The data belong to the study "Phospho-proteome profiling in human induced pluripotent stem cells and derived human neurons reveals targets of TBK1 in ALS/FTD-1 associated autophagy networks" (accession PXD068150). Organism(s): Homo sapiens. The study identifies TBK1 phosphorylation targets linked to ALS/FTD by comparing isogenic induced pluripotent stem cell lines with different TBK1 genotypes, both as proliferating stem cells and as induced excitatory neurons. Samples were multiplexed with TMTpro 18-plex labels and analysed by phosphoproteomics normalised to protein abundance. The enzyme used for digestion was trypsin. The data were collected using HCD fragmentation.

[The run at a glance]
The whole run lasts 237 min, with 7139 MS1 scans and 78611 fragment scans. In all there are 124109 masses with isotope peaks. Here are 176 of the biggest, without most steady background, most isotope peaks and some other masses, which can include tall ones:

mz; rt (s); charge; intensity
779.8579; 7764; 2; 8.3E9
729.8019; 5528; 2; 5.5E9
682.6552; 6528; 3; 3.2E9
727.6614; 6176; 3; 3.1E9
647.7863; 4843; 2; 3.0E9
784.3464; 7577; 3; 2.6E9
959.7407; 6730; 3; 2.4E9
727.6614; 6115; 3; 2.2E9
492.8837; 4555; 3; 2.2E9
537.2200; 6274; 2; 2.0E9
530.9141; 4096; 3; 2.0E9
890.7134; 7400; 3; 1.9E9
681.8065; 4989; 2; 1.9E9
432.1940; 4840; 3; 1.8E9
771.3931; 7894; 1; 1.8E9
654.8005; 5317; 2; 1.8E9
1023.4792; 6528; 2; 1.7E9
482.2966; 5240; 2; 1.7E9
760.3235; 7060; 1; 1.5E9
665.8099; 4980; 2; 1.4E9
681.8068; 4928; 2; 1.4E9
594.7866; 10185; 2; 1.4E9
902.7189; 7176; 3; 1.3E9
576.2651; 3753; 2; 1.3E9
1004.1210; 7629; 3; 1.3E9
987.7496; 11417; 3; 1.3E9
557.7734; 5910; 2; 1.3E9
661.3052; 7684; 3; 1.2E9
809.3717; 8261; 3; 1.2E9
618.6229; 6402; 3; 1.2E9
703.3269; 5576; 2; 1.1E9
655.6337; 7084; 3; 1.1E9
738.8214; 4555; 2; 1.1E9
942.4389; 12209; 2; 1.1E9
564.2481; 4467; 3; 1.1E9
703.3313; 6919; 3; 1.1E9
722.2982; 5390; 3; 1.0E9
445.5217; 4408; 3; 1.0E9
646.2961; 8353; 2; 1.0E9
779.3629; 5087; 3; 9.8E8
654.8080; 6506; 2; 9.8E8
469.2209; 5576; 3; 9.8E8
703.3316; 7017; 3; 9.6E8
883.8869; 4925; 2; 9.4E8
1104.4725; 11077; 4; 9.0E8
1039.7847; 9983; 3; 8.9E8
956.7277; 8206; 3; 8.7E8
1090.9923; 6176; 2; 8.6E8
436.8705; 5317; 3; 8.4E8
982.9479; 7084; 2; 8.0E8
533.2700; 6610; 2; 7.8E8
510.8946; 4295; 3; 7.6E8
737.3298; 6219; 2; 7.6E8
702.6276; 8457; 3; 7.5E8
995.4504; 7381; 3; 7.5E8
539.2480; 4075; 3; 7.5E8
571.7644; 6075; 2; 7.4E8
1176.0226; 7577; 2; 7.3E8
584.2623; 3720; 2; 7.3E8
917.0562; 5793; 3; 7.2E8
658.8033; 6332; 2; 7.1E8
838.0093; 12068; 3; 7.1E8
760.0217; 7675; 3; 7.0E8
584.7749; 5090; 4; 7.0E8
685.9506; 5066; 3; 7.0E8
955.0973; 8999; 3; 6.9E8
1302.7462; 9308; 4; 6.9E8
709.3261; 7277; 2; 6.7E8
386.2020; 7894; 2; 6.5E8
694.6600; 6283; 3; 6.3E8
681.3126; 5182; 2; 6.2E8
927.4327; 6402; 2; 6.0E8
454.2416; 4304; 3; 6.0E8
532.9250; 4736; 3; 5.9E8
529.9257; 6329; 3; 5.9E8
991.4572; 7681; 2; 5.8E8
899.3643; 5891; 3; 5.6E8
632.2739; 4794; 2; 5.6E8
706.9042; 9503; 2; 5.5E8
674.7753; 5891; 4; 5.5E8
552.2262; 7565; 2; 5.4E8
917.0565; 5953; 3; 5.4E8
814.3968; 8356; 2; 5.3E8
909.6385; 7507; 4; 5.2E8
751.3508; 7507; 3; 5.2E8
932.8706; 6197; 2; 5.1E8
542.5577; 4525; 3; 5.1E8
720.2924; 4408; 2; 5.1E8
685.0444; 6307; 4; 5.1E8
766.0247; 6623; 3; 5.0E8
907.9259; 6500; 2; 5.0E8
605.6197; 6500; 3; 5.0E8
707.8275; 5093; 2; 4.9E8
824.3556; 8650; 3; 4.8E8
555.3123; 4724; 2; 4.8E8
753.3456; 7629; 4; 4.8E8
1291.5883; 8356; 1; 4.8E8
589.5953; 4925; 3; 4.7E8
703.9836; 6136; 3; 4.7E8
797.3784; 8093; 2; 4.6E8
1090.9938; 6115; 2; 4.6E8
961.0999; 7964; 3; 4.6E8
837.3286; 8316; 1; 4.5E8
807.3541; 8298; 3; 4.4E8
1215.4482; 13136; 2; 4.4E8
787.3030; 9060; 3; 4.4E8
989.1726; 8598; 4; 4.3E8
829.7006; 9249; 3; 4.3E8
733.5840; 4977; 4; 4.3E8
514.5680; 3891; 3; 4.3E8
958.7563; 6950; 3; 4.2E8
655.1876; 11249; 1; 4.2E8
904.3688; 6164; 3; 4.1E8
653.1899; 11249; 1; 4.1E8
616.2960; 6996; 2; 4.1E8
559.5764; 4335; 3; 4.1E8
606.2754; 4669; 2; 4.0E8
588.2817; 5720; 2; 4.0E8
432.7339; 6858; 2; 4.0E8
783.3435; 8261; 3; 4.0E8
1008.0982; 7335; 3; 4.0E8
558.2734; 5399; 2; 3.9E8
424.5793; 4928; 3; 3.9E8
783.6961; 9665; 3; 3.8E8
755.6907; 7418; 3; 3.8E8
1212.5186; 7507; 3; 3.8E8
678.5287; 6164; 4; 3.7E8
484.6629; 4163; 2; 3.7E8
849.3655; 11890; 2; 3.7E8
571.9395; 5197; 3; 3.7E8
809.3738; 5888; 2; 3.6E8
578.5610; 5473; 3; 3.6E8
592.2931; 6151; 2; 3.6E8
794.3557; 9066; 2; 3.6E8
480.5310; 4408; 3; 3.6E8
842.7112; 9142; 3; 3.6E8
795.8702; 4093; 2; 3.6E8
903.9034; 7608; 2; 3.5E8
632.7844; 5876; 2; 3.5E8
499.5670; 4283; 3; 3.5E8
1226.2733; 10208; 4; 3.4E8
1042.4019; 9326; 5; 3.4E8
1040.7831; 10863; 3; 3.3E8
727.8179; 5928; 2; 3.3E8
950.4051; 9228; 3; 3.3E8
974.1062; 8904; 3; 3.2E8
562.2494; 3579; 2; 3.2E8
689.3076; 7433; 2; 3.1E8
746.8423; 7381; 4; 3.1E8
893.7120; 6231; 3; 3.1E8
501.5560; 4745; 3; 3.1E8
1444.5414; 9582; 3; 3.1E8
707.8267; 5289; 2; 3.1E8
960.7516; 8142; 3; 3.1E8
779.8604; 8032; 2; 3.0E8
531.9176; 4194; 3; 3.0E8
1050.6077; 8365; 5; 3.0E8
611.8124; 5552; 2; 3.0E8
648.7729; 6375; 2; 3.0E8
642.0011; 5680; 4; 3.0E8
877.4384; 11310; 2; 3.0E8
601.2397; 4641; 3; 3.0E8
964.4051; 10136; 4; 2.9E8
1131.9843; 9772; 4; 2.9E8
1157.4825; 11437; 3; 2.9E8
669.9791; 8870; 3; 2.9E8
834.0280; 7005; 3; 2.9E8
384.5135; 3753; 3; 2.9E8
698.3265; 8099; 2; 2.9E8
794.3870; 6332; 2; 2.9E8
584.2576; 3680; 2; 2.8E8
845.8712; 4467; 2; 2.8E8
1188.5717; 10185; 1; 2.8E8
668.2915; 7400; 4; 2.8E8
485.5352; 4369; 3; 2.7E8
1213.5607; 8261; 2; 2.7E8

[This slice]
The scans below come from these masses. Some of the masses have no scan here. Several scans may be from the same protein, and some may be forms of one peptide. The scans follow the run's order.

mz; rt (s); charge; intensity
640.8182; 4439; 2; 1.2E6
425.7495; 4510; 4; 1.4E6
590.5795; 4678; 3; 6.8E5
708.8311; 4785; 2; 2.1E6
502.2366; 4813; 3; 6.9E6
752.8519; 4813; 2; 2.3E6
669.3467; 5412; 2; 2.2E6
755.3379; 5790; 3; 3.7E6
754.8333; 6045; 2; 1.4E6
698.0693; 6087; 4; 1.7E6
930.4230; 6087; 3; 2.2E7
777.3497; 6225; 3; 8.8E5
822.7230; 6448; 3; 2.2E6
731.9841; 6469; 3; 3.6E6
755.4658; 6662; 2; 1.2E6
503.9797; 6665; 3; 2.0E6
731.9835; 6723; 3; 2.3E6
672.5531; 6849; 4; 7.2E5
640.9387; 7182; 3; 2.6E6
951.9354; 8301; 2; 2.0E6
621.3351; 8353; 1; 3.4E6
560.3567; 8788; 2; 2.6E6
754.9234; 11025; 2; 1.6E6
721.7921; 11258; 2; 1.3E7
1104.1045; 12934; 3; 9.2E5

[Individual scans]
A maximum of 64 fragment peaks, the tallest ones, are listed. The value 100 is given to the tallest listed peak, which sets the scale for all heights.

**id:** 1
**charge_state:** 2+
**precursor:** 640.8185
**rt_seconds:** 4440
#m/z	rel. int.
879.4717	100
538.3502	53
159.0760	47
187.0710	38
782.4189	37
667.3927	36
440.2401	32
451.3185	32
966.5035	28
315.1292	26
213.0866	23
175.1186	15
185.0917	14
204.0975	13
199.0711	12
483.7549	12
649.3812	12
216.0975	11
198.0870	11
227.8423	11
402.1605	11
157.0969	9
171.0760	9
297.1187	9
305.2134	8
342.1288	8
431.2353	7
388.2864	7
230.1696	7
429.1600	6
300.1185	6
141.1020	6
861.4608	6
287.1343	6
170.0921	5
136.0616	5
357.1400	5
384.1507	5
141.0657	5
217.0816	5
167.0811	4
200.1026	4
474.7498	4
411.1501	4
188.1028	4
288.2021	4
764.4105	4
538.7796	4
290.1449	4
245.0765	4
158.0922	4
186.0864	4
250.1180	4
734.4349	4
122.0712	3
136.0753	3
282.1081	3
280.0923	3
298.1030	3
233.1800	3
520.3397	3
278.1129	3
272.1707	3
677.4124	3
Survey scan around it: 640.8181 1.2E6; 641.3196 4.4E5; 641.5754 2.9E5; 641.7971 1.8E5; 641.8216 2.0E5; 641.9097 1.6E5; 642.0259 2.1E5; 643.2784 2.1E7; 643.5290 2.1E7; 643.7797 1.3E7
Potential peptides: {"DAQSPDESK[TMTpro]": "99%"}
Protein: Sister chromatid cohesion protein PDS5 homolog A (PDS5A, Q29RF7)
Ion assignments: {"internal SP-CO": 157.0969, "a2+": 159.0760, "internal SP-H2O": 167.0811, "internal SP": 185.0917, "b2+": 187.0710, "internal QS-CO": 188.1028, "internal QS-H2O": 198.0870, "internal ES-H2O": 199.0711, "internal AQ": 200.1026, "internal PD": 213.0866, "internal QS": 216.0975, "internal ES": 217.0816, "internal DE": 245.0765, "internal SPD-H2O": 282.1081, "a3+": 287.1343, "b3-H2O+": 297.1187, "b3-NH3+": 298.1030, "internal SPD": 300.1185, "tag ion": 305.2134, "b3+": 315.1292, "internal PDE": 342.1288, "b4-H2O+": 384.1507, "b4+": 402.1605, "internal SPDE": 429.1600, "y5-H2O++": 431.2353, "y5++": 440.2401, "y1+": 451.3185, "y6-H2O++": 474.7498, "y6++": 483.7549, "y2-H2O+": 520.3397, "y2+": 538.3502, "y7-H2O++": 538.7796, "y3-H2O+": 649.3812, "y3+": 667.3927, "y4-H2O+": 764.4105, "y4+": 782.4189, "y5-H2O+": 861.4608, "y5+": 879.4717, "y6+": 966.5035}

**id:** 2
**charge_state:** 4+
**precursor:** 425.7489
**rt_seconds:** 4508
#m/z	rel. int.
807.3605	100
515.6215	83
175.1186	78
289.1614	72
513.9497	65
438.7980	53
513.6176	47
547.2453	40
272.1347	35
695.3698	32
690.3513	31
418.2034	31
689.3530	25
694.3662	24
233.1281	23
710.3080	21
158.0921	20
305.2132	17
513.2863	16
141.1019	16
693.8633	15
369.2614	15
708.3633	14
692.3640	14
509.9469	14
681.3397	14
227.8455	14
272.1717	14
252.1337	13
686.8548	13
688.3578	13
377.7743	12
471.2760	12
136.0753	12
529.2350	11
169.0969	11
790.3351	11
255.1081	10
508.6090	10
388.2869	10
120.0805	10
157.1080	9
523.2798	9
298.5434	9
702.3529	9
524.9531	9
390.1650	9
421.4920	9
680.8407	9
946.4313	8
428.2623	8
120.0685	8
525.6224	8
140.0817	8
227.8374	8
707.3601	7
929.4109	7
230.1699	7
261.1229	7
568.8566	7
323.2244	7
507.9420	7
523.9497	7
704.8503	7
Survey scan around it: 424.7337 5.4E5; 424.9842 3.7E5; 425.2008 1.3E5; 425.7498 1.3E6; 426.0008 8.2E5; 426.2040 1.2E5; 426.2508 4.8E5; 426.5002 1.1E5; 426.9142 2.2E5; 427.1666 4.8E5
Potential peptides: {"[TMTpro]-K[TMTpro]RPYEENR": "99%"}
Protein: Heterogeneous nuclear ribonucleoprotein U-like protein 1 (HNRNPUL1, Q9BUJ2)
Ion assignments: {"Y immonium": 136.0753, "y1-H2O+": 157.1080, "y1-NH3+": 158.0921, "y1+": 175.1186, "internal PY-CO": 233.1281, "internal PY": 261.1229, "y2-NH3+": 272.1347, "y2+": 289.1614, "b2+++": 298.5434, "tag ion": 305.2132, "b1++": 369.2614, "internal PYE": 390.1650, "y3+": 418.2034, "precursor-NH3++++": 421.4920, "b5+++": 428.2623, "b2-NH3++": 438.7980, "b6+++": 471.2760, "y4-H2O+": 529.2350, "y4+": 547.2453, "b4-NH3++": 568.8566, "y5+": 710.3080, "y6-NH3+": 790.3351, "y6+": 807.3605, "y7-NH3+": 946.4313}

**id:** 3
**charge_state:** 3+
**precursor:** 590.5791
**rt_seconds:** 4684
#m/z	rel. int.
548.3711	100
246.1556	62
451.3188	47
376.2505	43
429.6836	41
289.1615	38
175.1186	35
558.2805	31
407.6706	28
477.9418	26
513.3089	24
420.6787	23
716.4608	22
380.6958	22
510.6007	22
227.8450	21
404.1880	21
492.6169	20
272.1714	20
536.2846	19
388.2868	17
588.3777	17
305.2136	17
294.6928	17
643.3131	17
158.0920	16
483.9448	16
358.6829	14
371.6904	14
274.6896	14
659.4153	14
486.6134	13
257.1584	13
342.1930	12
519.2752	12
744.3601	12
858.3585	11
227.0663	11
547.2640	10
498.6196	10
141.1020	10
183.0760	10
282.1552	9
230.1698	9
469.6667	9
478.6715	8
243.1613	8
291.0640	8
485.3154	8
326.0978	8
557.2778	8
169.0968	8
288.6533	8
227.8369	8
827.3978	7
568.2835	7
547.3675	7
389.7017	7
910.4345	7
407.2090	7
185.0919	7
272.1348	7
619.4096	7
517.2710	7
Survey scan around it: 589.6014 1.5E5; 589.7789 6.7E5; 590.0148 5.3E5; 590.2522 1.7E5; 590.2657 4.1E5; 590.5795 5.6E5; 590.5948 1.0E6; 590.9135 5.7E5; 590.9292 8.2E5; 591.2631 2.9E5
Potential peptides: {"[TMTpro]-AHS[Phospho]TM[Oxidation]TGS[Phospho]GVDAR": "60%", "[TMTpro]-AHST[Phospho]M[Oxidation]TGS[Phospho]GVDAR": "30%"}
Protein: Autophagy-related protein 9A (ATG9A, Q7Z3C6)
Ion assignments under the best match: {"y1-NH3+": 158.0920, "y1+": 175.1186, "y2+": 246.1556, "b2++": 257.1584, "tag ion": 305.2136, "b4-H3PO4++": 342.1930, "b1+": 376.2505, "a2+": 485.3154, "b2+": 513.3089, "y5+": 517.2710, "y7-H3PO4+": 643.3131, "y8-H3PO4+": 744.3601}

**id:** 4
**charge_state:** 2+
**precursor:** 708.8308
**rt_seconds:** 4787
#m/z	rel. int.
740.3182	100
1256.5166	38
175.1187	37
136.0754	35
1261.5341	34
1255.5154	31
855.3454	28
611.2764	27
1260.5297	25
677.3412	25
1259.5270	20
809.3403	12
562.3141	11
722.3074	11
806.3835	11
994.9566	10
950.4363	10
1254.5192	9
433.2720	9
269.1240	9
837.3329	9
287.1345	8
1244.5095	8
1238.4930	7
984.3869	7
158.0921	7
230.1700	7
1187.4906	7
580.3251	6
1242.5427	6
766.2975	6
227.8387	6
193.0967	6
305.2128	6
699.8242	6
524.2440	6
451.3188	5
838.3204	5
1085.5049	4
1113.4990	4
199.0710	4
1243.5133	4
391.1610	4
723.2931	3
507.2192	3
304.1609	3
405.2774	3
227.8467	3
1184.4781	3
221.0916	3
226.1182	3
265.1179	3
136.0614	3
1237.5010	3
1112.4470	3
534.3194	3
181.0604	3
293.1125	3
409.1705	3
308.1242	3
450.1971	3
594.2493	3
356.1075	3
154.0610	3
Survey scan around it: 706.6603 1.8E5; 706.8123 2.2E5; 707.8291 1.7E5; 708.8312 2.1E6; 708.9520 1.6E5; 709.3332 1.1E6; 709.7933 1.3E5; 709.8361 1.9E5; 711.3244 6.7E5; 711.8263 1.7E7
Potential peptides: {"[TMTpro]-QEN[Deamidated]ESGYER": "99%"}
Protein: Heterogeneous nuclear ribonucleoprotein U-like protein 1 (HNRNPUL1, Q9BUJ2)
Ion assignments: {"Y immonium": 136.0754, "y1-NH3+": 158.0921, "y1+": 175.1187, "internal GY-CO": 193.0967, "internal GY": 221.0916, "internal YE-CO": 265.1179, "y2-NH3+": 287.1345, "internal YE": 293.1125, "y2+": 304.1609, "tag ion": 305.2128, "internal SGY": 308.1242, "a1+": 405.2774, "b1+": 433.2720, "y3-NH3+": 450.1971, "y4-NH3+": 507.2192, "y4+": 524.2440, "a2+": 534.3194, "b2+": 562.3141, "y5-NH3+": 594.2493, "y5+": 611.2764, "b3+": 677.3412, "precursor-H2O++": 699.8242, "y6-H2O+": 722.3074, "y6-NH3+": 723.2931, "y6+": 740.3182, "b4+": 806.3835, "y7-H2O+": 837.3329, "y7-NH3+": 838.3204, "y7+": 855.3454, "b6+": 950.4363, "y8+": 984.3869, "a7+": 1085.5049, "b7+": 1113.4990, "b8+": 1242.5427}

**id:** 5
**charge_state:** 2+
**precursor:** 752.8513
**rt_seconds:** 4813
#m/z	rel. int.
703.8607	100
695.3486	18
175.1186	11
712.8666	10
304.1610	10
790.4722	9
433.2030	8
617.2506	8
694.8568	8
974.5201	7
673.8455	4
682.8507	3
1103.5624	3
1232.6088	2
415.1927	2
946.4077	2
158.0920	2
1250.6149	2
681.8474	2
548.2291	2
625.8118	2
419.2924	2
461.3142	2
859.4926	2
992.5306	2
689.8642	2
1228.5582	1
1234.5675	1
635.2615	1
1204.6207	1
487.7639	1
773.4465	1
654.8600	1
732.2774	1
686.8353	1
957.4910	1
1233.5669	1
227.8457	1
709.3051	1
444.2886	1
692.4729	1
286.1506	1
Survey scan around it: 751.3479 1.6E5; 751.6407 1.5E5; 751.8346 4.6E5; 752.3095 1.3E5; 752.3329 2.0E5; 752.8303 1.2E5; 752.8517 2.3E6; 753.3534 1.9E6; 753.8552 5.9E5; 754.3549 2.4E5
Potential peptides: {"[TMTpro]-RTLDS[Phospho]DEER": "99%"}
Protein: HIRA-interacting protein 3 (HIRIP3, Q9BW71)
Ion assignments: {"y1-NH3+": 158.0920, "y1+": 175.1186, "y2-H2O+": 286.1506, "y2+": 304.1610, "y3-H2O+": 415.1927, "y3+": 433.2030, "b1+": 461.3142, "b6-H3PO4++": 487.7639, "y4+": 548.2291, "y5-H3PO4+": 617.2506, "precursor-H3PO4++": 703.8607, "y6-H3PO4+": 732.2774, "b4-NH3+": 773.4465, "b4+": 790.4722, "b5-H3PO4+": 859.4926, "y8-H3PO4+": 946.4077, "b6-H3PO4+": 974.5201, "b7-H3PO4+": 1103.5624, "b8-H3PO4+": 1232.6088}

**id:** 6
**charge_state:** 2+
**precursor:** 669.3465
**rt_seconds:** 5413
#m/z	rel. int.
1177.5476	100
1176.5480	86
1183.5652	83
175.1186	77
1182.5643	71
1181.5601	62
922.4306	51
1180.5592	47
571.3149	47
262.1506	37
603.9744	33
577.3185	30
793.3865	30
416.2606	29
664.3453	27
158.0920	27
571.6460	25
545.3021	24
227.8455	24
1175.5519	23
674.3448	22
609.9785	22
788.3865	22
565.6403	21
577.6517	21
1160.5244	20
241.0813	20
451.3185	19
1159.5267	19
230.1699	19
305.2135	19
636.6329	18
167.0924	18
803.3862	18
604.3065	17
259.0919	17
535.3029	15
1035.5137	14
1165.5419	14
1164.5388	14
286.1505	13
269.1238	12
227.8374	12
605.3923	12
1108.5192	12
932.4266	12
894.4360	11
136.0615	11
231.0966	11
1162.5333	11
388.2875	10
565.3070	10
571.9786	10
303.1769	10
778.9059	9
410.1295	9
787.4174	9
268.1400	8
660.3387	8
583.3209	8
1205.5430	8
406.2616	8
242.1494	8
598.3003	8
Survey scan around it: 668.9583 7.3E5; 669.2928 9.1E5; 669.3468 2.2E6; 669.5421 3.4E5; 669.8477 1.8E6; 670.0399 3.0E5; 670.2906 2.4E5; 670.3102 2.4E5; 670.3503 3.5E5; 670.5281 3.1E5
Potential peptides: {"[TMTpro]-TEEEELQR": "99%"}
Protein: Outer kinetochore KNL1 complex subunit KNL1 (KNL1, Q8NG31)
Ion assignments: {"y1-NH3+": 158.0920, "y1+": 175.1186, "y2-NH3+": 286.1505, "y2+": 303.1769, "tag ion": 305.2135, "b1+": 406.2616, "y3+": 416.2606, "b2+": 535.3029, "y4+": 545.3021, "precursor-H2O++": 660.3387, "b3+": 664.3453, "y5+": 674.3448, "b4+": 793.3865, "y6+": 803.3862, "a5+": 894.4360, "b5+": 922.4306, "y7+": 932.4266, "b6+": 1035.5137}

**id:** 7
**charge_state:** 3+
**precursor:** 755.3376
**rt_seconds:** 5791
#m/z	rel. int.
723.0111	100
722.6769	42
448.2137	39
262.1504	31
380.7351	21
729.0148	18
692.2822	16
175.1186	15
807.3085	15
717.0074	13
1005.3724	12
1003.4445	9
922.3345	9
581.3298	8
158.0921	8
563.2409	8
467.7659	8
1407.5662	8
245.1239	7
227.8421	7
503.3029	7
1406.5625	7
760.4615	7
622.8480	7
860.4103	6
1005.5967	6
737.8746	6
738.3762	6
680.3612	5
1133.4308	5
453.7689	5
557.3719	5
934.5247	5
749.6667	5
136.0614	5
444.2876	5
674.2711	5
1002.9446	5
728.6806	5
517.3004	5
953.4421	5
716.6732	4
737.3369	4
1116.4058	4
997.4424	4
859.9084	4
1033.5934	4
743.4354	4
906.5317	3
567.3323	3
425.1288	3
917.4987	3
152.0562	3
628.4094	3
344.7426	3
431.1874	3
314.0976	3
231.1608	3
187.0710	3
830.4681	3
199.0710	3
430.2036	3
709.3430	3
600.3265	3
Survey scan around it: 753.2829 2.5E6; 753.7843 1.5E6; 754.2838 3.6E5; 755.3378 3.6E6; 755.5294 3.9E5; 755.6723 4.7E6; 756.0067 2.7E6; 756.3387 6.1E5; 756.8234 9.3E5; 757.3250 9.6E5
Potential peptides: {"[TMTpro]-RIADSSVQT[Phospho]DDEDGESR": "99%"}
Protein: Protein bassoon (BSN, Q9UPA5)
Ion assignments: {"y1-NH3+": 158.0921, "y1+": 175.1186, "internal AD": 187.0710, "b1++": 231.1608, "y2-NH3+": 245.1239, "y2+": 262.1504, "b4++": 380.7351, "y4-H2O+": 430.2036, "y4-NH3+": 431.1874, "y4+": 448.2137, "b6++": 467.7659, "b7++": 517.3004, "b2-NH3+": 557.3719, "y5+": 563.2409, "b8++": 581.3298, "b9-H3PO4++": 622.8480, "b3-NH3+": 628.4094, "y6-H2O+": 674.2711, "b10-H3PO4++": 680.3612, "y6+": 692.2822, "precursor-H3PO4+++": 722.6769, "precursor-H3PO4+++ M+1": 723.0111, "b11-H3PO4++": 737.8746, "b11-H3PO4++ M+1": 738.3762, "b4-NH3+": 743.4354, "precursor-NH3+++": 749.6667, "b4+": 760.4615, "y7+": 807.3085, "b5-NH3+": 830.4681, "b13-H3PO4++": 859.9084, "b13-H3PO4++ M+1": 860.4103, "a6+": 906.5317, "b6-NH3+": 917.4987, "y8+": 922.3345, "b6+": 934.5247, "y9-H3PO4+": 1005.3724, "a7+": 1005.5967, "b7+": 1033.5934, "y10-H3PO4+": 1133.4308, "y13-H3PO4+": 1406.5625, "y13-H3PO4+ M+1": 1407.5662}

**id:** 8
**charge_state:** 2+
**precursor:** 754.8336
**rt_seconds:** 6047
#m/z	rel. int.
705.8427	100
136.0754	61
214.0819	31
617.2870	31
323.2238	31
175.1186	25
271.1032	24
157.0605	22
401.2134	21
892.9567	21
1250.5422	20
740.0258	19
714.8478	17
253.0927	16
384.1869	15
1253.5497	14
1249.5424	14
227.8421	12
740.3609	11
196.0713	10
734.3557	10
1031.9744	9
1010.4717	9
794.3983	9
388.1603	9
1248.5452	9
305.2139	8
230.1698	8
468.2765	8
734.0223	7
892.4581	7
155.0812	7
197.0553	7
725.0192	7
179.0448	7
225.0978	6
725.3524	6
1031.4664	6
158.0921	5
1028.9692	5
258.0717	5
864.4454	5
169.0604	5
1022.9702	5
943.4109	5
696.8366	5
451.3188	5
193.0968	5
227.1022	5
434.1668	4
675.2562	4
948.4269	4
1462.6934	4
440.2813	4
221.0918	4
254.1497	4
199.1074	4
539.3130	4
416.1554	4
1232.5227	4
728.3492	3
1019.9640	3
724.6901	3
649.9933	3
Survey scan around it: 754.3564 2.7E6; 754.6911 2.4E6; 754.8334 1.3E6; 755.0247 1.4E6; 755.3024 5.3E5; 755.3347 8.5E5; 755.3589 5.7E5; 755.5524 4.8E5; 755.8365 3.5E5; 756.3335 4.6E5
Potential peptides: {"[TMTpro]-YAAS[Phospho]DSEPER": "99%"}
Protein: Caskin-1 (CASKIN1, Q8WXD9)
Ion assignments: {"Y immonium": 136.0754, "y1-NH3+": 158.0921, "y1+": 175.1186, "tag ion": 305.2139, "y3-NH3+": 384.1869, "y3+": 401.2134, "a1+": 440.2813, "b1+": 468.2765, "b2+": 539.3130, "y5+": 617.2870, "precursor-H3PO4++": 705.8427, "b5-H3PO4+": 794.3983, "y9-H3PO4+": 943.4109, "b7-H3PO4+": 1010.4717}

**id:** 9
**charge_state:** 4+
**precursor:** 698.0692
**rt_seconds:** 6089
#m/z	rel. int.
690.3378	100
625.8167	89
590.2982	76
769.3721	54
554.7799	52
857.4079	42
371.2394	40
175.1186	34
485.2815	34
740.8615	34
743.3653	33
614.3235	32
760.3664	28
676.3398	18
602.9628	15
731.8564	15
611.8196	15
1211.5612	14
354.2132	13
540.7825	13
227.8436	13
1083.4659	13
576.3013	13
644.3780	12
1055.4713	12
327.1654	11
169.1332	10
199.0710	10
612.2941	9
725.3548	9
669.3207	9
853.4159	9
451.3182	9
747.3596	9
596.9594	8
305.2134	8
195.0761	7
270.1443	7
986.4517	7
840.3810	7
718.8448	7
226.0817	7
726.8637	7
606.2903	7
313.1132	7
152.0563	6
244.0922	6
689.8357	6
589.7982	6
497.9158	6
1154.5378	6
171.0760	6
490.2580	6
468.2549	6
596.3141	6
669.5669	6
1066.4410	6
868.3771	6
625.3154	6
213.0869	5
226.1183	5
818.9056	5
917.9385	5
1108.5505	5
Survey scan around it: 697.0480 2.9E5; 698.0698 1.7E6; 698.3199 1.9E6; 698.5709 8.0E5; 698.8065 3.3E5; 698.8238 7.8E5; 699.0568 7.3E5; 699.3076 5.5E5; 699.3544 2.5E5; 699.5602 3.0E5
Potential peptides: {"[TMTpro]-SREQSSEAAETGVS[Phospho]ENEENPVR": "99%"}
Protein: Sister chromatid cohesion protein PDS5 homolog A (PDS5A, Q29RF7)
Ion assignments: {"y1+": 175.1186, "internal EN-H2O": 226.0817, "internal EN": 244.0922, "tag ion": 305.2134, "y3-NH3+": 354.2132, "y3+": 371.2394, "y4-NH3+": 468.2549, "y4+": 485.2815, "b6++": 490.2580, "b7++": 554.7799, "b8++": 590.2982, "y5-H2O+": 596.3141, "y11-H3PO4++": 606.2903, "y5+": 614.3235, "b9++": 625.8167, "b10++": 690.3378, "y6-H2O+": 725.3548, "b11-H2O++": 731.8564, "b11++": 740.8615, "y6+": 743.3653, "b12-H2O++": 760.3664, "b12++": 769.3721, "b13++": 818.9056, "y7-NH3+": 840.3810, "b14-H3PO4++": 853.4159, "y7+": 857.4079, "b15-H3PO4++": 917.9385, "y8+": 986.4517, "y9-H3PO4+": 1055.4713, "b7+": 1108.5505, "y10-H3PO4+": 1154.5378, "y11-H3PO4+": 1211.5612}

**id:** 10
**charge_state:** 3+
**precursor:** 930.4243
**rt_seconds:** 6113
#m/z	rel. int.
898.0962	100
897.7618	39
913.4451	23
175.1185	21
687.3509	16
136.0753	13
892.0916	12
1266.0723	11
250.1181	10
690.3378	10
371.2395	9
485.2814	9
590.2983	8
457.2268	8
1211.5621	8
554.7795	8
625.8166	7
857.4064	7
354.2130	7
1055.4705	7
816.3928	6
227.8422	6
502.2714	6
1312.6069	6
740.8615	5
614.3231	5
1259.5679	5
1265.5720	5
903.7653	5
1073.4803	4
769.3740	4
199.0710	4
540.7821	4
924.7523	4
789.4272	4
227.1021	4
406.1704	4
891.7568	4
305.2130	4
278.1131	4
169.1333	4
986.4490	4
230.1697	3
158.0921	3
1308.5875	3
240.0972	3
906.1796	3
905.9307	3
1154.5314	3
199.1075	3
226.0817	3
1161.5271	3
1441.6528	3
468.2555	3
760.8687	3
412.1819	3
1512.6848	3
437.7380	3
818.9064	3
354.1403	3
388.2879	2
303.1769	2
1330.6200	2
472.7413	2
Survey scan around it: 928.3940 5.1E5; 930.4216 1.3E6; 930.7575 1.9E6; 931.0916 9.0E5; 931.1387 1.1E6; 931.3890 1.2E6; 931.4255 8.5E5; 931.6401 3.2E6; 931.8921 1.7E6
Same neutral mass as scan 9, at another charge and at about the same time. The peaks in common include that scan's b12++, b13++, y1+, y3+, y4+, y5+, y7+ and y8+.
Potential peptides: {"[TMTpro]-SREQSSEAAETGVS[Phospho]ENEENPVR": "99%"}
Protein: Sister chromatid cohesion protein PDS5 homolog A (PDS5A, Q29RF7)
Ion assignments: {"y1-NH3+": 158.0921, "y1+": 175.1185, "tag ion": 305.2130, "y3-NH3+": 354.2130, "y3+": 371.2395, "b5-H2O++": 437.7380, "y4-NH3+": 468.2555, "y4+": 485.2814, "b7++": 554.7795, "b8++": 590.2983, "y5+": 614.3231, "b9++": 625.8166, "b10++": 690.3378, "b11++": 740.8615, "b12++": 769.3740, "b13++": 818.9064, "y7+": 857.4064, "precursor-H3PO4+++": 897.7618, "precursor-H3PO4+++ M+1": 898.0962, "precursor-NH3+++": 924.7523, "y8+": 986.4490, "y9-H3PO4+": 1055.4705, "y10-H3PO4+": 1154.5314, "y11-H3PO4+": 1211.5621, "y12-H3PO4+": 1312.6069, "y13-H3PO4+": 1441.6528, "y14-H3PO4+": 1512.6848}

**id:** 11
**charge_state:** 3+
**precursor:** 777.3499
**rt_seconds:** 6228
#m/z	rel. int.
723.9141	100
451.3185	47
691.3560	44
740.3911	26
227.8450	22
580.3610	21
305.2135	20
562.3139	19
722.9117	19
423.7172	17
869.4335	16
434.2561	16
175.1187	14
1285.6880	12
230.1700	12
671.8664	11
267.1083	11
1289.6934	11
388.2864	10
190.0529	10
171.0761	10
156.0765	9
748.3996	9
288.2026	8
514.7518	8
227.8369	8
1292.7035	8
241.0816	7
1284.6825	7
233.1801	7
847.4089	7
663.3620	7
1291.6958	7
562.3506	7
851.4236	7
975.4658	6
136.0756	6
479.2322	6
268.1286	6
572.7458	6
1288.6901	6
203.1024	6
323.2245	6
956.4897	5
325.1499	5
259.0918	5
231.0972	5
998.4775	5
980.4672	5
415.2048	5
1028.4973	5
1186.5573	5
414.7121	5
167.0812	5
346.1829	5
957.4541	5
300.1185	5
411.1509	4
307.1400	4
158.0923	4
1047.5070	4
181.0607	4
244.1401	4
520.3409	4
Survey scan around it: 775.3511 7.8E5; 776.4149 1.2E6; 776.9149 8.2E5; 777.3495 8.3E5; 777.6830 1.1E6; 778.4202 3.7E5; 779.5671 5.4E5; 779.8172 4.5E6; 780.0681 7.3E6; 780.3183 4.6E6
Potential peptides: {"[TMTpro]-EQESS[Phospho]QASTEEC[Carbamidomethyl]EK[TMTpro]": "55%", "[TMTpro]-EQES[Phospho]SQASTEEC[Carbamidomethyl]EK[TMTpro]": "40%"}
Protein: Breast cancer type 2 susceptibility protein (BRCA2, P51587)
Ion assignments under the best match: {"tag ion": 305.2135, "b1+": 434.2561, "y1+": 451.3185, "b2+": 562.3139, "y2-H2O+": 562.3506, "y2+": 580.3610, "a3+": 663.3620, "b3+": 691.3560, "y3+": 740.3911, "b5-H3PO4+": 847.4089, "y4-H2O+": 851.4236, "y4+": 869.4335, "b6-H3PO4+": 975.4658, "y5-H2O+": 980.4672, "y5+": 998.4775, "y7+": 1186.5573}

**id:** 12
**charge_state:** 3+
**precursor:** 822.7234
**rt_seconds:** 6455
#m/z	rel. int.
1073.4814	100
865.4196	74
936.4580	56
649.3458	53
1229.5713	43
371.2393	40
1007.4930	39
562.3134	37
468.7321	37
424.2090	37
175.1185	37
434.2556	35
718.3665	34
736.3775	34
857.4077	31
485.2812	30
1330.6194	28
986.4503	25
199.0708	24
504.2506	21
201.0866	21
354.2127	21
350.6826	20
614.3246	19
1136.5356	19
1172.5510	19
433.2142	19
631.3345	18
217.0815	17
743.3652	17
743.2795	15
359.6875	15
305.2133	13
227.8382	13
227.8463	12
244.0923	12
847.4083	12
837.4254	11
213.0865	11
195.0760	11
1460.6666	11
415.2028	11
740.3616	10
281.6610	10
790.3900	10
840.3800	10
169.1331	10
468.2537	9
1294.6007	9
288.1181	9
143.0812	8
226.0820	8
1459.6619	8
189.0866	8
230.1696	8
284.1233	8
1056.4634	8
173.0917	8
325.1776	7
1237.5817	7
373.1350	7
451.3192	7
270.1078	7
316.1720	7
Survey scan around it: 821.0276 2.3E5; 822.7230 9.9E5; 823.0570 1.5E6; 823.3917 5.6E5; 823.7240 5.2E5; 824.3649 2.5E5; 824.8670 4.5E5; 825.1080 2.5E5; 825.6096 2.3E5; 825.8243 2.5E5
Compared with scan 9, this peptide measures about 323.10 Da lighter. Recurring here: scan 9's y1+, y3+, y4+, y5+, y6+, y7+ and y8+.
Potential peptides: {"[TMTpro]-EQSSEAAETGVSENEENPVR": "99%"}
Protein: Sister chromatid cohesion protein PDS5 homolog A (PDS5A, Q29RF7)
Ion assignments: {"internal AA": 143.0812, "internal EA-CO": 173.0917, "y1+": 175.1185, "internal SE-CO": 189.0866, "internal SE-H2O": 199.0708, "internal EA": 201.0866, "internal SE": 217.0815, "internal EN-H2O": 226.0820, "internal EN": 244.0923, "internal SEA-H2O": 270.1078, "internal SEA": 288.1181, "tag ion": 305.2133, "y3-NH3+": 354.2127, "y3+": 371.2393, "internal ENE": 373.1350, "b1+": 434.2556, "y4-NH3+": 468.2537, "y4+": 485.2812, "b2+": 562.3134, "y5+": 614.3246, "b3-H2O+": 631.3345, "b3+": 649.3458, "b4-H2O+": 718.3665, "b4+": 736.3775, "y6+": 743.3652, "a5+": 837.4254, "y7-NH3+": 840.3800, "b5-H2O+": 847.4083, "y7+": 857.4077, "b5+": 865.4196, "b6+": 936.4580, "y8+": 986.4503, "b7+": 1007.4930, "y9-NH3+": 1056.4634, "y9+": 1073.4814, "b8+": 1136.5356, "y10+": 1172.5510, "y11+": 1229.5713, "b9+": 1237.5817, "b10+": 1294.6007, "y12+": 1330.6194, "y13+": 1459.6619, "y13+ M+1": 1460.6666}

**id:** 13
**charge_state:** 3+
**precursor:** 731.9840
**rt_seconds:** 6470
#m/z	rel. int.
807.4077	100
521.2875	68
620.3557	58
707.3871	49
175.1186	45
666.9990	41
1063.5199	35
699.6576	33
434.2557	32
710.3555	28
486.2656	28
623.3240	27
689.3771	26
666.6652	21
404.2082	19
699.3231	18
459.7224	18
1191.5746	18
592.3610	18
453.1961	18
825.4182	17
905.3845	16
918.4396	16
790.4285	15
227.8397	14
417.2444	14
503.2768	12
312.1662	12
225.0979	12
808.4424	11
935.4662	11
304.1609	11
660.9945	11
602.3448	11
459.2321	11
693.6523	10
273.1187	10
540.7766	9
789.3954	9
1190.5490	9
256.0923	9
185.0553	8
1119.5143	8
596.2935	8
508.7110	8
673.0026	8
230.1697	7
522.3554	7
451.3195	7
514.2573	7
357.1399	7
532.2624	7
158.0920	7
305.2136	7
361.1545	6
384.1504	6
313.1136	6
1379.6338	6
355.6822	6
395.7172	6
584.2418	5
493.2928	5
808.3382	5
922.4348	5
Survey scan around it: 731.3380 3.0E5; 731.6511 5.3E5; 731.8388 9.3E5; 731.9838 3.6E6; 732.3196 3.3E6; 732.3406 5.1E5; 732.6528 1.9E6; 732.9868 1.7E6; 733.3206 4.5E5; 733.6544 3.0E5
Potential peptides: {"[TMTpro]-ESVSTAS[Phospho]DQPSHS[Phospho]LER": "90%", "[TMTpro]-ESVST[Phospho]ASDQPSHS[Phospho]LER": "5%"}
Protein: Partitioning defective 3 homolog (PARD3, Q8TEW0)
Ion assignments under the best match: {"y1-NH3+": 158.0920, "y1+": 175.1186, "internal SH": 225.0979, "y2+": 304.1609, "tag ion": 305.2136, "y5-H3PO4++": 312.1662, "y6-H3PO4++": 355.6822, "y5++": 361.1545, "y7-H3PO4++": 404.2082, "y3+": 417.2444, "b1+": 434.2557, "y7++": 453.1961, "y4-H3PO4+": 486.2656, "a2+": 493.2928, "b2-H2O+": 503.2768, "y8-NH3++": 508.7110, "b2+": 521.2875, "y4+": 584.2418, "a3+": 592.3610, "b3-H2O+": 602.3448, "b3+": 620.3557, "y5-H3PO4+": 623.3240, "b4-H2O+": 689.3771, "precursor-H3PO4+++": 699.3231, "precursor-H3PO4+++ M+1": 699.6576, "b4+": 707.3871, "y6-H3PO4+": 710.3555, "b5-H2O+": 790.4285, "y7-H3PO4+": 807.4077, "y6+": 808.3382, "b5+": 808.4424, "y7+": 905.3845, "y8-H3PO4+": 935.4662, "b8-H3PO4+": 1063.5199, "b9-H3PO4+": 1191.5746}

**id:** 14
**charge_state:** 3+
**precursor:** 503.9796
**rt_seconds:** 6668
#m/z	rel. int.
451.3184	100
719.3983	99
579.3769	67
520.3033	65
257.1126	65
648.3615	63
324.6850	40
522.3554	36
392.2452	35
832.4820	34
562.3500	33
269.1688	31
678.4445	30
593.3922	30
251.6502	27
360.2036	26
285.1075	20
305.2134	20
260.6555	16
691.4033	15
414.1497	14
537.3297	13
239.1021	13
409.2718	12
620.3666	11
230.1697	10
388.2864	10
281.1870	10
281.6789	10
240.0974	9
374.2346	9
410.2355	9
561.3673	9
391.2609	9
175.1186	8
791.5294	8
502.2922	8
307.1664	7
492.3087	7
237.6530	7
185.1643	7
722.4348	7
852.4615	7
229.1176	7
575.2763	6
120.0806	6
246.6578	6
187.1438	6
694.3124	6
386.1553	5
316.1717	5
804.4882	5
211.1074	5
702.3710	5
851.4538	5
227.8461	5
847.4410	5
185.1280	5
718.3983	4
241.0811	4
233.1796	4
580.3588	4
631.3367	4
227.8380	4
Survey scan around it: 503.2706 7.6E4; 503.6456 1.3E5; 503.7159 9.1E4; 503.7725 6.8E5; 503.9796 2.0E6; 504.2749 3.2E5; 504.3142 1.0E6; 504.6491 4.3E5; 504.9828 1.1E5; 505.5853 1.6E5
Potential peptides: {"[TMTpro]-SQQALVQK[TMTpro]": "99%"}
Protein: ATP synthase peripheral stalk subunit b, mitochondrial (ATP5PB, P24539)
Ion assignments: {"internal AL": 185.1280, "y2-NH3++": 281.6789, "tag ion": 305.2134, "b1+": 392.2452, "y1+": 451.3184, "a2+": 492.3087, "b2-H2O+": 502.2922, "b2+": 520.3033, "y2-H2O+": 561.3673, "y2-NH3+": 562.3500, "y2+": 579.3769, "a3+": 620.3666, "b3-NH3+": 631.3367, "b3+": 648.3615, "y3+": 678.4445, "a4+": 691.4033, "b4-NH3+": 702.3710, "b4+": 719.3983, "y4+": 791.5294, "a5+": 804.4882, "b5+": 832.4820}

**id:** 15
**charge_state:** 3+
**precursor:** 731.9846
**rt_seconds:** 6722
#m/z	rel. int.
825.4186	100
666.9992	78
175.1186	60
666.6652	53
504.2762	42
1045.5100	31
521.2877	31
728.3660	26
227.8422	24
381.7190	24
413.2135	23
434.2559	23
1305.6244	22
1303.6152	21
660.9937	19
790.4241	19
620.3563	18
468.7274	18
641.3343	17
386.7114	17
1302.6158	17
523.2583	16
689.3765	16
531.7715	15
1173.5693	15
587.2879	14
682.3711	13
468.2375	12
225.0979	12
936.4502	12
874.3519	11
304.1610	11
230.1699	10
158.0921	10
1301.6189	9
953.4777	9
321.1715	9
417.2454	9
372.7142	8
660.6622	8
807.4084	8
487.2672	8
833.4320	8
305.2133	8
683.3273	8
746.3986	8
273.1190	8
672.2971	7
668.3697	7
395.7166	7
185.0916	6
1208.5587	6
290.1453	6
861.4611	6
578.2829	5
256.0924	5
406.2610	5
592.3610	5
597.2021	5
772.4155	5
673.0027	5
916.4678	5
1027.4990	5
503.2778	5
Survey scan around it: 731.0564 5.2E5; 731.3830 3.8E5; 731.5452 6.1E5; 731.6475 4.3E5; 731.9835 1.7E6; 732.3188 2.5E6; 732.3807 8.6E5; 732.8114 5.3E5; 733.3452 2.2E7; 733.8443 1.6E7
The same precursor as scan 13, but 4 min later. A modification may sit on another residue here, which would move the fragments between the two sites. Recurring here: that scan's b1+, b2+, b3+, y1+, y2+ and y3+.
Potential peptides: {"[TMTpro]-ESVS[Phospho]TAS[Phospho]DQPSHSLER": "70%", "[TMTpro]-ESVST[Phospho]AS[Phospho]DQPSHSLER": "30%"}
Protein: Partitioning defective 3 homolog (PARD3, Q8TEW0)
Ion assignments under the best match: {"y1-NH3+": 158.0921, "y1+": 175.1186, "internal PS": 185.0916, "internal SH": 225.0979, "y2+": 304.1610, "tag ion": 305.2133, "y5++": 321.1715, "a1+": 406.2610, "y7++": 413.2135, "y3+": 417.2454, "b1+": 434.2559, "y8-H2O++": 468.2375, "y8-NH3++": 468.7274, "b2-H2O+": 503.2778, "y4+": 504.2762, "b2+": 521.2877, "a3+": 592.3610, "b3+": 620.3563, "y5+": 641.3343, "b4-H3PO4+": 689.3765, "y6+": 728.3660, "b5-H3PO4+": 790.4241, "y7-H2O+": 807.4084, "y7+": 825.4186, "b6-H3PO4+": 861.4611, "y8-NH3+": 936.4502, "y8+": 953.4777, "y11-H3PO4+": 1208.5587}

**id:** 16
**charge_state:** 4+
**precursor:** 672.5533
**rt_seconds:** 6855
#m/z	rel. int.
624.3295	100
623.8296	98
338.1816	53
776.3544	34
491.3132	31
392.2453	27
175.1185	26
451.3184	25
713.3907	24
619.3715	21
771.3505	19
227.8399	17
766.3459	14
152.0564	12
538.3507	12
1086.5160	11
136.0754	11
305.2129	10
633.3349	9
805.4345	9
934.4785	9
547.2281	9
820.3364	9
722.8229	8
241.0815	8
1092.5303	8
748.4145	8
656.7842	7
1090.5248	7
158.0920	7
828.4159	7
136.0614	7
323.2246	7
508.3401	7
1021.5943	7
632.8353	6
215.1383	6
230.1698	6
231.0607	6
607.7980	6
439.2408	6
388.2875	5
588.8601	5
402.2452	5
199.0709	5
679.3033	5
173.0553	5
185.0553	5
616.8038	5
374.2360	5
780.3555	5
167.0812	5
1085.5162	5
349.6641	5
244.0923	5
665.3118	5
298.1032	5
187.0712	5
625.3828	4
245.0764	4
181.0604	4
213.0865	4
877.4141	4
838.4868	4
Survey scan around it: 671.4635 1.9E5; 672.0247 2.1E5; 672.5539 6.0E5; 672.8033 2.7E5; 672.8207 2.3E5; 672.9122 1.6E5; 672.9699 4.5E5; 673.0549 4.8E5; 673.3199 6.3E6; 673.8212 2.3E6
Potential peptides: {"[TMTpro]-SVQEGENPDDGVRGS[Phospho]PPEDYR": "99%"}
Protein: RNA-binding protein 34 (RBM34, P42696)
Ion assignments: {"Y immonium": 136.0754, "y1-NH3+": 158.0920, "y1+": 175.1185, "tag ion": 305.2129, "y2+": 338.1816, "b1+": 392.2453, "b2+": 491.3132, "y14+++": 547.2281, "y11-H3PO4++": 607.7980, "b3+": 619.3715, "y11++": 656.7842, "y12-H3PO4++": 665.3118, "y5+": 679.3033, "y13-H3PO4++": 722.8229, "b4+": 748.4145, "y14-H3PO4++": 771.3505, "y6+": 776.3544, "b5+": 805.4345, "y14++": 820.3364, "b6+": 934.4785}

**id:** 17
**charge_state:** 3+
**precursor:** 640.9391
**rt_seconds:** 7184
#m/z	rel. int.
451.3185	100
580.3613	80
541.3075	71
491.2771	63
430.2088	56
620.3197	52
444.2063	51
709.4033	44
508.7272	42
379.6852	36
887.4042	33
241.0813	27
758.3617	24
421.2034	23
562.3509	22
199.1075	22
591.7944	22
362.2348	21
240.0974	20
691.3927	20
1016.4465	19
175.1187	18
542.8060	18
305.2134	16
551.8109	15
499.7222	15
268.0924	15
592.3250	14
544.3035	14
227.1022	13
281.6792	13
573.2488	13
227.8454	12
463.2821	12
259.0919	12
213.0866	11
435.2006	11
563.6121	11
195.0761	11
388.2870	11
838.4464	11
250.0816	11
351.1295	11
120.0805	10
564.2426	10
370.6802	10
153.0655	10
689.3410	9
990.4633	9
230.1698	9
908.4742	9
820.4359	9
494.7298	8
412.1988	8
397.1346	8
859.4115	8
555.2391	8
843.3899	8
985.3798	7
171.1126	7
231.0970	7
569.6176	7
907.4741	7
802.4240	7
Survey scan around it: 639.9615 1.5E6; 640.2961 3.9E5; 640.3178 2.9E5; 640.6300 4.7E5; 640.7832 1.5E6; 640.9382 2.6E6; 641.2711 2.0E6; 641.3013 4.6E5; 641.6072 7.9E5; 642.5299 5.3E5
Potential peptides: {"[TMTpro]-GEES[Phospho]S[Phospho]EEEEK[TMTpro]": "99%"}
Protein: HIRA-interacting protein 3 (HIRIP3, Q9BW71)
Ion assignments: {"y2-H2O++": 281.6792, "tag ion": 305.2134, "b1+": 362.2348, "y1+": 451.3185, "a2+": 463.2821, "b2+": 491.2771, "y2-H2O+": 562.3509, "y2+": 580.3613, "a3+": 592.3250, "b3+": 620.3197, "b4-H3PO4+": 689.3410, "y3-H2O+": 691.3927, "y3+": 709.4033, "y4-H2O+": 820.4359, "y4+": 838.4464, "b6-H3PO4+": 985.3798}

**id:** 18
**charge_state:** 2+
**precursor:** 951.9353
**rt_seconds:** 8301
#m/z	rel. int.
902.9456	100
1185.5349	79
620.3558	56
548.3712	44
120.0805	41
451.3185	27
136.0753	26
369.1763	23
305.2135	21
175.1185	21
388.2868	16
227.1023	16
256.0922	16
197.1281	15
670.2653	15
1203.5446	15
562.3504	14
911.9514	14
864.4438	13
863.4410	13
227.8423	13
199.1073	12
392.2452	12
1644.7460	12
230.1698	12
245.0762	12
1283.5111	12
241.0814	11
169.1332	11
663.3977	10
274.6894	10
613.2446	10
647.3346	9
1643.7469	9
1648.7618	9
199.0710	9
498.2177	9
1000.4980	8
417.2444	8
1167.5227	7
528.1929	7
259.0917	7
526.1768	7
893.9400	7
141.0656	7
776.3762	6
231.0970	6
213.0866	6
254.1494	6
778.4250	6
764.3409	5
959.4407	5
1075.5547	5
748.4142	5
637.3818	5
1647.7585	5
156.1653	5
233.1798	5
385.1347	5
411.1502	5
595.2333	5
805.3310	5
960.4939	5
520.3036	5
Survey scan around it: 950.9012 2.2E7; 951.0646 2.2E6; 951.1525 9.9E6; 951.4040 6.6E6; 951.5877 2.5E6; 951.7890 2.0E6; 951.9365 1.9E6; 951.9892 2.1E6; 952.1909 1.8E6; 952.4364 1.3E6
Potential peptides: {"[TMTpro]-SLDPENS[Phospho]ETELER": "99%"}
Protein: Shootin-1 (SHTN1, A0MZ66)
Ion assignments: {"y1+": 175.1185, "tag ion": 305.2135, "b1+": 392.2452, "y3+": 417.2444, "b3+": 620.3558, "y5+": 647.3346, "y6+": 776.3762, "precursor-H3PO4++": 902.9456, "y8-H3PO4+": 959.4407, "b6+": 960.4939, "y10-H3PO4+": 1185.5349, "y10+": 1283.5111}

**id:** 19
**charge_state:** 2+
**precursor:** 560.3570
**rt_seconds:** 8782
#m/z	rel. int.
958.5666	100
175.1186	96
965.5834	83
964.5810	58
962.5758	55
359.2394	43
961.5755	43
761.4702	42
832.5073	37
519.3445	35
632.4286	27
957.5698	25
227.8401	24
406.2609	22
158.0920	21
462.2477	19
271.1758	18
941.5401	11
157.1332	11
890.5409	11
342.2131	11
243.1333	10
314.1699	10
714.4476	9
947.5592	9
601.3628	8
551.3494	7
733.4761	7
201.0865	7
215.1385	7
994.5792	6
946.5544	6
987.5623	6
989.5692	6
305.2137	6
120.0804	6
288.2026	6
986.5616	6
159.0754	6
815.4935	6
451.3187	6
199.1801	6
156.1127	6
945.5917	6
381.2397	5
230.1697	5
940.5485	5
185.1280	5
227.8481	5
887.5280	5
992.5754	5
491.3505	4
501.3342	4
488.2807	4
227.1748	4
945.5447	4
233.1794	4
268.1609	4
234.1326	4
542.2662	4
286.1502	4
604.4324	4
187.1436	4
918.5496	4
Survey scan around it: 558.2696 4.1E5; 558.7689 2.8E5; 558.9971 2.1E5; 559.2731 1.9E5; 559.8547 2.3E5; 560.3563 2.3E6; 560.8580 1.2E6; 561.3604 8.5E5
Potential peptides: {"[TMTpro]-TLLEALR": "55%", "[TMTpro]-TLLELAR": "10%", "[TMTpro]-TILELAR": "10%"}
Ion assignments under the best match: {"y1-NH3+": 158.0920, "y1+": 175.1186, "y2-NH3+": 271.1758, "y2+": 288.2026, "tag ion": 305.2137, "internal LEA": 314.1699, "y3-NH3+": 342.2131, "y3+": 359.2394, "b1+": 406.2609, "y4+": 488.2807, "a2+": 491.3505, "b2-H2O+": 501.3342, "b2+": 519.3445, "precursor-H2O++": 551.3494, "y5+": 601.3628, "a3+": 604.4324, "b3+": 632.4286, "y6+": 714.4476, "a4+": 733.4761, "b4+": 761.4702, "b5+": 832.5073, "b6+": 945.5917}

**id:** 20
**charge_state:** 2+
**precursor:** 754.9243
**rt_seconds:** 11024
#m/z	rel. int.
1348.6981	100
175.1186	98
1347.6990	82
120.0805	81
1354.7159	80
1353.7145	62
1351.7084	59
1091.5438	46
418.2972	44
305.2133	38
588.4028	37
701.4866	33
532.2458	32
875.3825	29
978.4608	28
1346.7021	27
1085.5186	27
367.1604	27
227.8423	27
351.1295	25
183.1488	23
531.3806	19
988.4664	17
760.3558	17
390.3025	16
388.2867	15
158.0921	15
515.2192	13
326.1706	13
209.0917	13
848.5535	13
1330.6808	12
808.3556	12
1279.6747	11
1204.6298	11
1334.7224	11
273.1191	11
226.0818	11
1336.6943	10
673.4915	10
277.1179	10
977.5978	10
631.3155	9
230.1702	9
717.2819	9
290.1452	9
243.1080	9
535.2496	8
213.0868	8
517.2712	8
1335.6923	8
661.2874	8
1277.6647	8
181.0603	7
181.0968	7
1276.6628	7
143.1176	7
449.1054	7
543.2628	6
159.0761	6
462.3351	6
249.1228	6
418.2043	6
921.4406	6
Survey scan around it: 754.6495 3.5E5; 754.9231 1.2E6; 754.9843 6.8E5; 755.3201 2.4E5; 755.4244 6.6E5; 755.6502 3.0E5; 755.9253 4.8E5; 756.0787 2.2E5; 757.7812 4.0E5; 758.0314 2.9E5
Potential peptides: {"[TMTpro]-LLGIFENQDR": "99%"}
Protein: Diphosphoinositol polyphosphate phosphohydrolase 2 (NUDT4, Q9NZJ9)
Ion assignments: {"F immonium": 120.0805, "y1-NH3+": 158.0921, "y1+": 175.1186, "y2-NH3+": 273.1191, "y2+": 290.1452, "tag ion": 305.2133, "a1+": 390.3025, "y3+": 418.2043, "b1+": 418.2972, "y4-NH3+": 515.2192, "b2+": 531.3806, "y4+": 532.2458, "b3+": 588.4028, "y5+": 661.2874, "a4+": 673.4915, "b4+": 701.4866, "y6+": 808.3556, "b5+": 848.5535, "y7+": 921.4406, "b6+": 977.5978, "y8+": 978.4608, "y9+": 1091.5438, "b9+": 1334.7224}

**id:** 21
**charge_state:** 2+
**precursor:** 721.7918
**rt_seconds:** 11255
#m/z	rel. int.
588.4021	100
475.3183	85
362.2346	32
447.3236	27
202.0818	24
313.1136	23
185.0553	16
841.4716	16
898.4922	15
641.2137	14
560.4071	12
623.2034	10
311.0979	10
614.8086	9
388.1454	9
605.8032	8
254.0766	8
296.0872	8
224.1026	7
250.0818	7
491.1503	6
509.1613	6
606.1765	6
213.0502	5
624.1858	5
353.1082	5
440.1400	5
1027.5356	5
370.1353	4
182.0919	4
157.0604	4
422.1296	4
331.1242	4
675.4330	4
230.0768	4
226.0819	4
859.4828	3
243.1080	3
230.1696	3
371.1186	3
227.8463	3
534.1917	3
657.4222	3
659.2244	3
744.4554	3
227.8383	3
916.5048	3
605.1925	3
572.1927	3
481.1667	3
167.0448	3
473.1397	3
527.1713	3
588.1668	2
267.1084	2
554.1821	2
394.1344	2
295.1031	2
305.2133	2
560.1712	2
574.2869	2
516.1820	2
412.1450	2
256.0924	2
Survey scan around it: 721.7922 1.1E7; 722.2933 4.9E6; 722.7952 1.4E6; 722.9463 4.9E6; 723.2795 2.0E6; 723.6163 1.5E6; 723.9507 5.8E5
Potential peptides: {"[TMTpro]-GIISS[Phospho]DGES[Phospho]N": "95%", "[TMTpro]-GIIS[Phospho]SDGES[Phospho]N": "5%"}
Protein: HIRA-interacting protein 3 (HIRIP3, Q9BW71)
Ion assignments under the best match: {"y2-H3PO4+": 202.0818, "tag ion": 305.2133, "y3-H3PO4+": 331.1242, "b1+": 362.2346, "y4-H3PO4+": 388.1454, "a2+": 447.3236, "b2+": 475.3183, "a3+": 560.4071, "b3+": 588.4021, "b4-H2O+": 657.4222, "b4+": 675.4330, "b5-H3PO4+": 744.4554, "b6-H3PO4+": 859.4828, "b7-H3PO4+": 916.5048}

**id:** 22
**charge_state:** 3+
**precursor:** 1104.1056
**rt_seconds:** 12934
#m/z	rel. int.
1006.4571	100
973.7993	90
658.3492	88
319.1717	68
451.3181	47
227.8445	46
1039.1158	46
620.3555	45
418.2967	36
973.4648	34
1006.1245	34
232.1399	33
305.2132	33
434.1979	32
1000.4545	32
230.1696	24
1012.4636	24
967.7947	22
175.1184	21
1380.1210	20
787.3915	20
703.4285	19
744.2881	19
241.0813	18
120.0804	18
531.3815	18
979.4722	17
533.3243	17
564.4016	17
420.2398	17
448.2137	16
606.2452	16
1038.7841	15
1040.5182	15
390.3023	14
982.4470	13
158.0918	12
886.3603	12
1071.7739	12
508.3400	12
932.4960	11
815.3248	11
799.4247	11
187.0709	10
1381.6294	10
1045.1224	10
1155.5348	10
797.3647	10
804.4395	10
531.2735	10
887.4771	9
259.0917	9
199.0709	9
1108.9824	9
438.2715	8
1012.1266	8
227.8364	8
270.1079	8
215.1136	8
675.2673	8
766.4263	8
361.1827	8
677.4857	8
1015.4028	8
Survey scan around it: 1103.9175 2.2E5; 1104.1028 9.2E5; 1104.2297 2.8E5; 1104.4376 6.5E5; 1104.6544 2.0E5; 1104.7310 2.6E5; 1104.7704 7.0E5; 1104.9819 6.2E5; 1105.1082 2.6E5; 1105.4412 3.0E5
Potential peptides: {"[TMTpro]-LLGDS[Phospho]DS[Phospho]EEEQK[TMTpro]EAAS[Phospho]S[Phospho]GDDSGR": "98%"}
Protein: HIRA-interacting protein 3 (HIRIP3, Q9BW71)
Ion assignments: {"y1-NH3+": 158.0918, "y1+": 175.1184, "y2-NH3+": 215.1136, "y2+": 232.1399, "tag ion": 305.2132, "y3+": 319.1717, "a1+": 390.3023, "b1+": 418.2967, "y4+": 434.1979, "b2+": 531.3815, "y6+": 606.2452, "y7-H3PO4+": 675.2673, "b4+": 703.4285, "y13++": 886.3603, "b6-H3PO4+": 887.4771, "y15++": 1015.4028}

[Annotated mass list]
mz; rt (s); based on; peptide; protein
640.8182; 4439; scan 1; DAQSPDESK[TMTpro]; PDS5A
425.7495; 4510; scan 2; [TMTpro]-K[TMTpro]RPYEENR; HNRNPUL1
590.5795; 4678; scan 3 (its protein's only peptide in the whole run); [TMTpro]-AHS[Phospho]TM[Oxidation]TGS[Phospho]GVDAR (site uncertain); ATG9A (rests on one peptide)
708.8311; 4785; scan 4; [TMTpro]-QEN[Deamidated]ESGYER; HNRNPUL1
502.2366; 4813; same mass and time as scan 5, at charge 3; [TMTpro]-RTLDS[Phospho]DEER; HIRIP3
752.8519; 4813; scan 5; [TMTpro]-RTLDS[Phospho]DEER; HIRIP3
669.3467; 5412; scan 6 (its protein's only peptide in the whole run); [TMTpro]-TEEEELQR; KNL1 (rests on one peptide)
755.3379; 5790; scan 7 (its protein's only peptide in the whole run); [TMTpro]-RIADSSVQT[Phospho]DDEDGESR; BSN (rests on one peptide)
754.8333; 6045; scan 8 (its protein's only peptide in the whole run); [TMTpro]-YAAS[Phospho]DSEPER; CASKIN1 (rests on one peptide)
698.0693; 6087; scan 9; [TMTpro]-SREQSSEAAETGVS[Phospho]ENEENPVR; PDS5A
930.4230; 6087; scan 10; [TMTpro]-SREQSSEAAETGVS[Phospho]ENEENPVR; PDS5A
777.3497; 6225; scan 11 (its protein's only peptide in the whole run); [TMTpro]-EQESS[Phospho]QASTEEC[Carbamidomethyl]EK[TMTpro] (site uncertain); BRCA2 (rests on one peptide)
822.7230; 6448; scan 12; [TMTpro]-EQSSEAAETGVSENEENPVR; PDS5A
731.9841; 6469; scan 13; [TMTpro]-ESVSTAS[Phospho]DQPSHS[Phospho]LER (site uncertain); PARD3
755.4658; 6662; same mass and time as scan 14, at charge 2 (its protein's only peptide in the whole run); [TMTpro]-SQQALVQK[TMTpro]; ATP5PB (rests on one peptide)
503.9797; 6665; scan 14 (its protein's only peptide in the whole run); [TMTpro]-SQQALVQK[TMTpro]; ATP5PB (rests on one peptide)
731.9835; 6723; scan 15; [TMTpro]-ESVS[Phospho]TAS[Phospho]DQPSHSLER (site uncertain); PARD3
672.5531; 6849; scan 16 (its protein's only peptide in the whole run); [TMTpro]-SVQEGENPDDGVRGS[Phospho]PPEDYR; RBM34 (rests on one peptide)
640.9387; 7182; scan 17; [TMTpro]-GEES[Phospho]S[Phospho]EEEEK[TMTpro]; HIRIP3
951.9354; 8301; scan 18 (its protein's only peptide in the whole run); [TMTpro]-SLDPENS[Phospho]ETELER; SHTN1 (rests on one peptide)
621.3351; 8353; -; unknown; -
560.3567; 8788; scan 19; [TMTpro]-TLLEALR (uncertain); -
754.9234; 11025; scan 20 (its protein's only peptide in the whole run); [TMTpro]-LLGIFENQDR; NUDT4 (rests on one peptide)
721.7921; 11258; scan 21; [TMTpro]-GIISS[Phospho]DGES[Phospho]N (site uncertain); HIRIP3
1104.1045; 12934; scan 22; [TMTpro]-LLGDS[Phospho]DS[Phospho]EEEQK[TMTpro]EAAS[Phospho]S[Phospho]GDDSGR; HIRIP3

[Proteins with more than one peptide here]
- Scans 1, 9, 10 and 12: 3 peptides of Sister chromatid cohesion protein PDS5 homolog A (PDS5A, Q29RF7). These scans cover residues 1062-1070 and 1182-1203 of its 1337 residues.
- Scans 2 and 4: 2 peptides of Heterogeneous nuclear ribonucleoprotein U-like protein 1 (HNRNPUL1, Q9BUJ2). These scans cover residues 118-126 and 172-179 of its 856 residues.
- Scans 5, 17, 21 and 22: 4 peptides of HIRA-interacting protein 3 (HIRIP3, Q9BW71). These scans cover residues 156-165, 285-307, 526-534 and 547-556 of its 556 residues.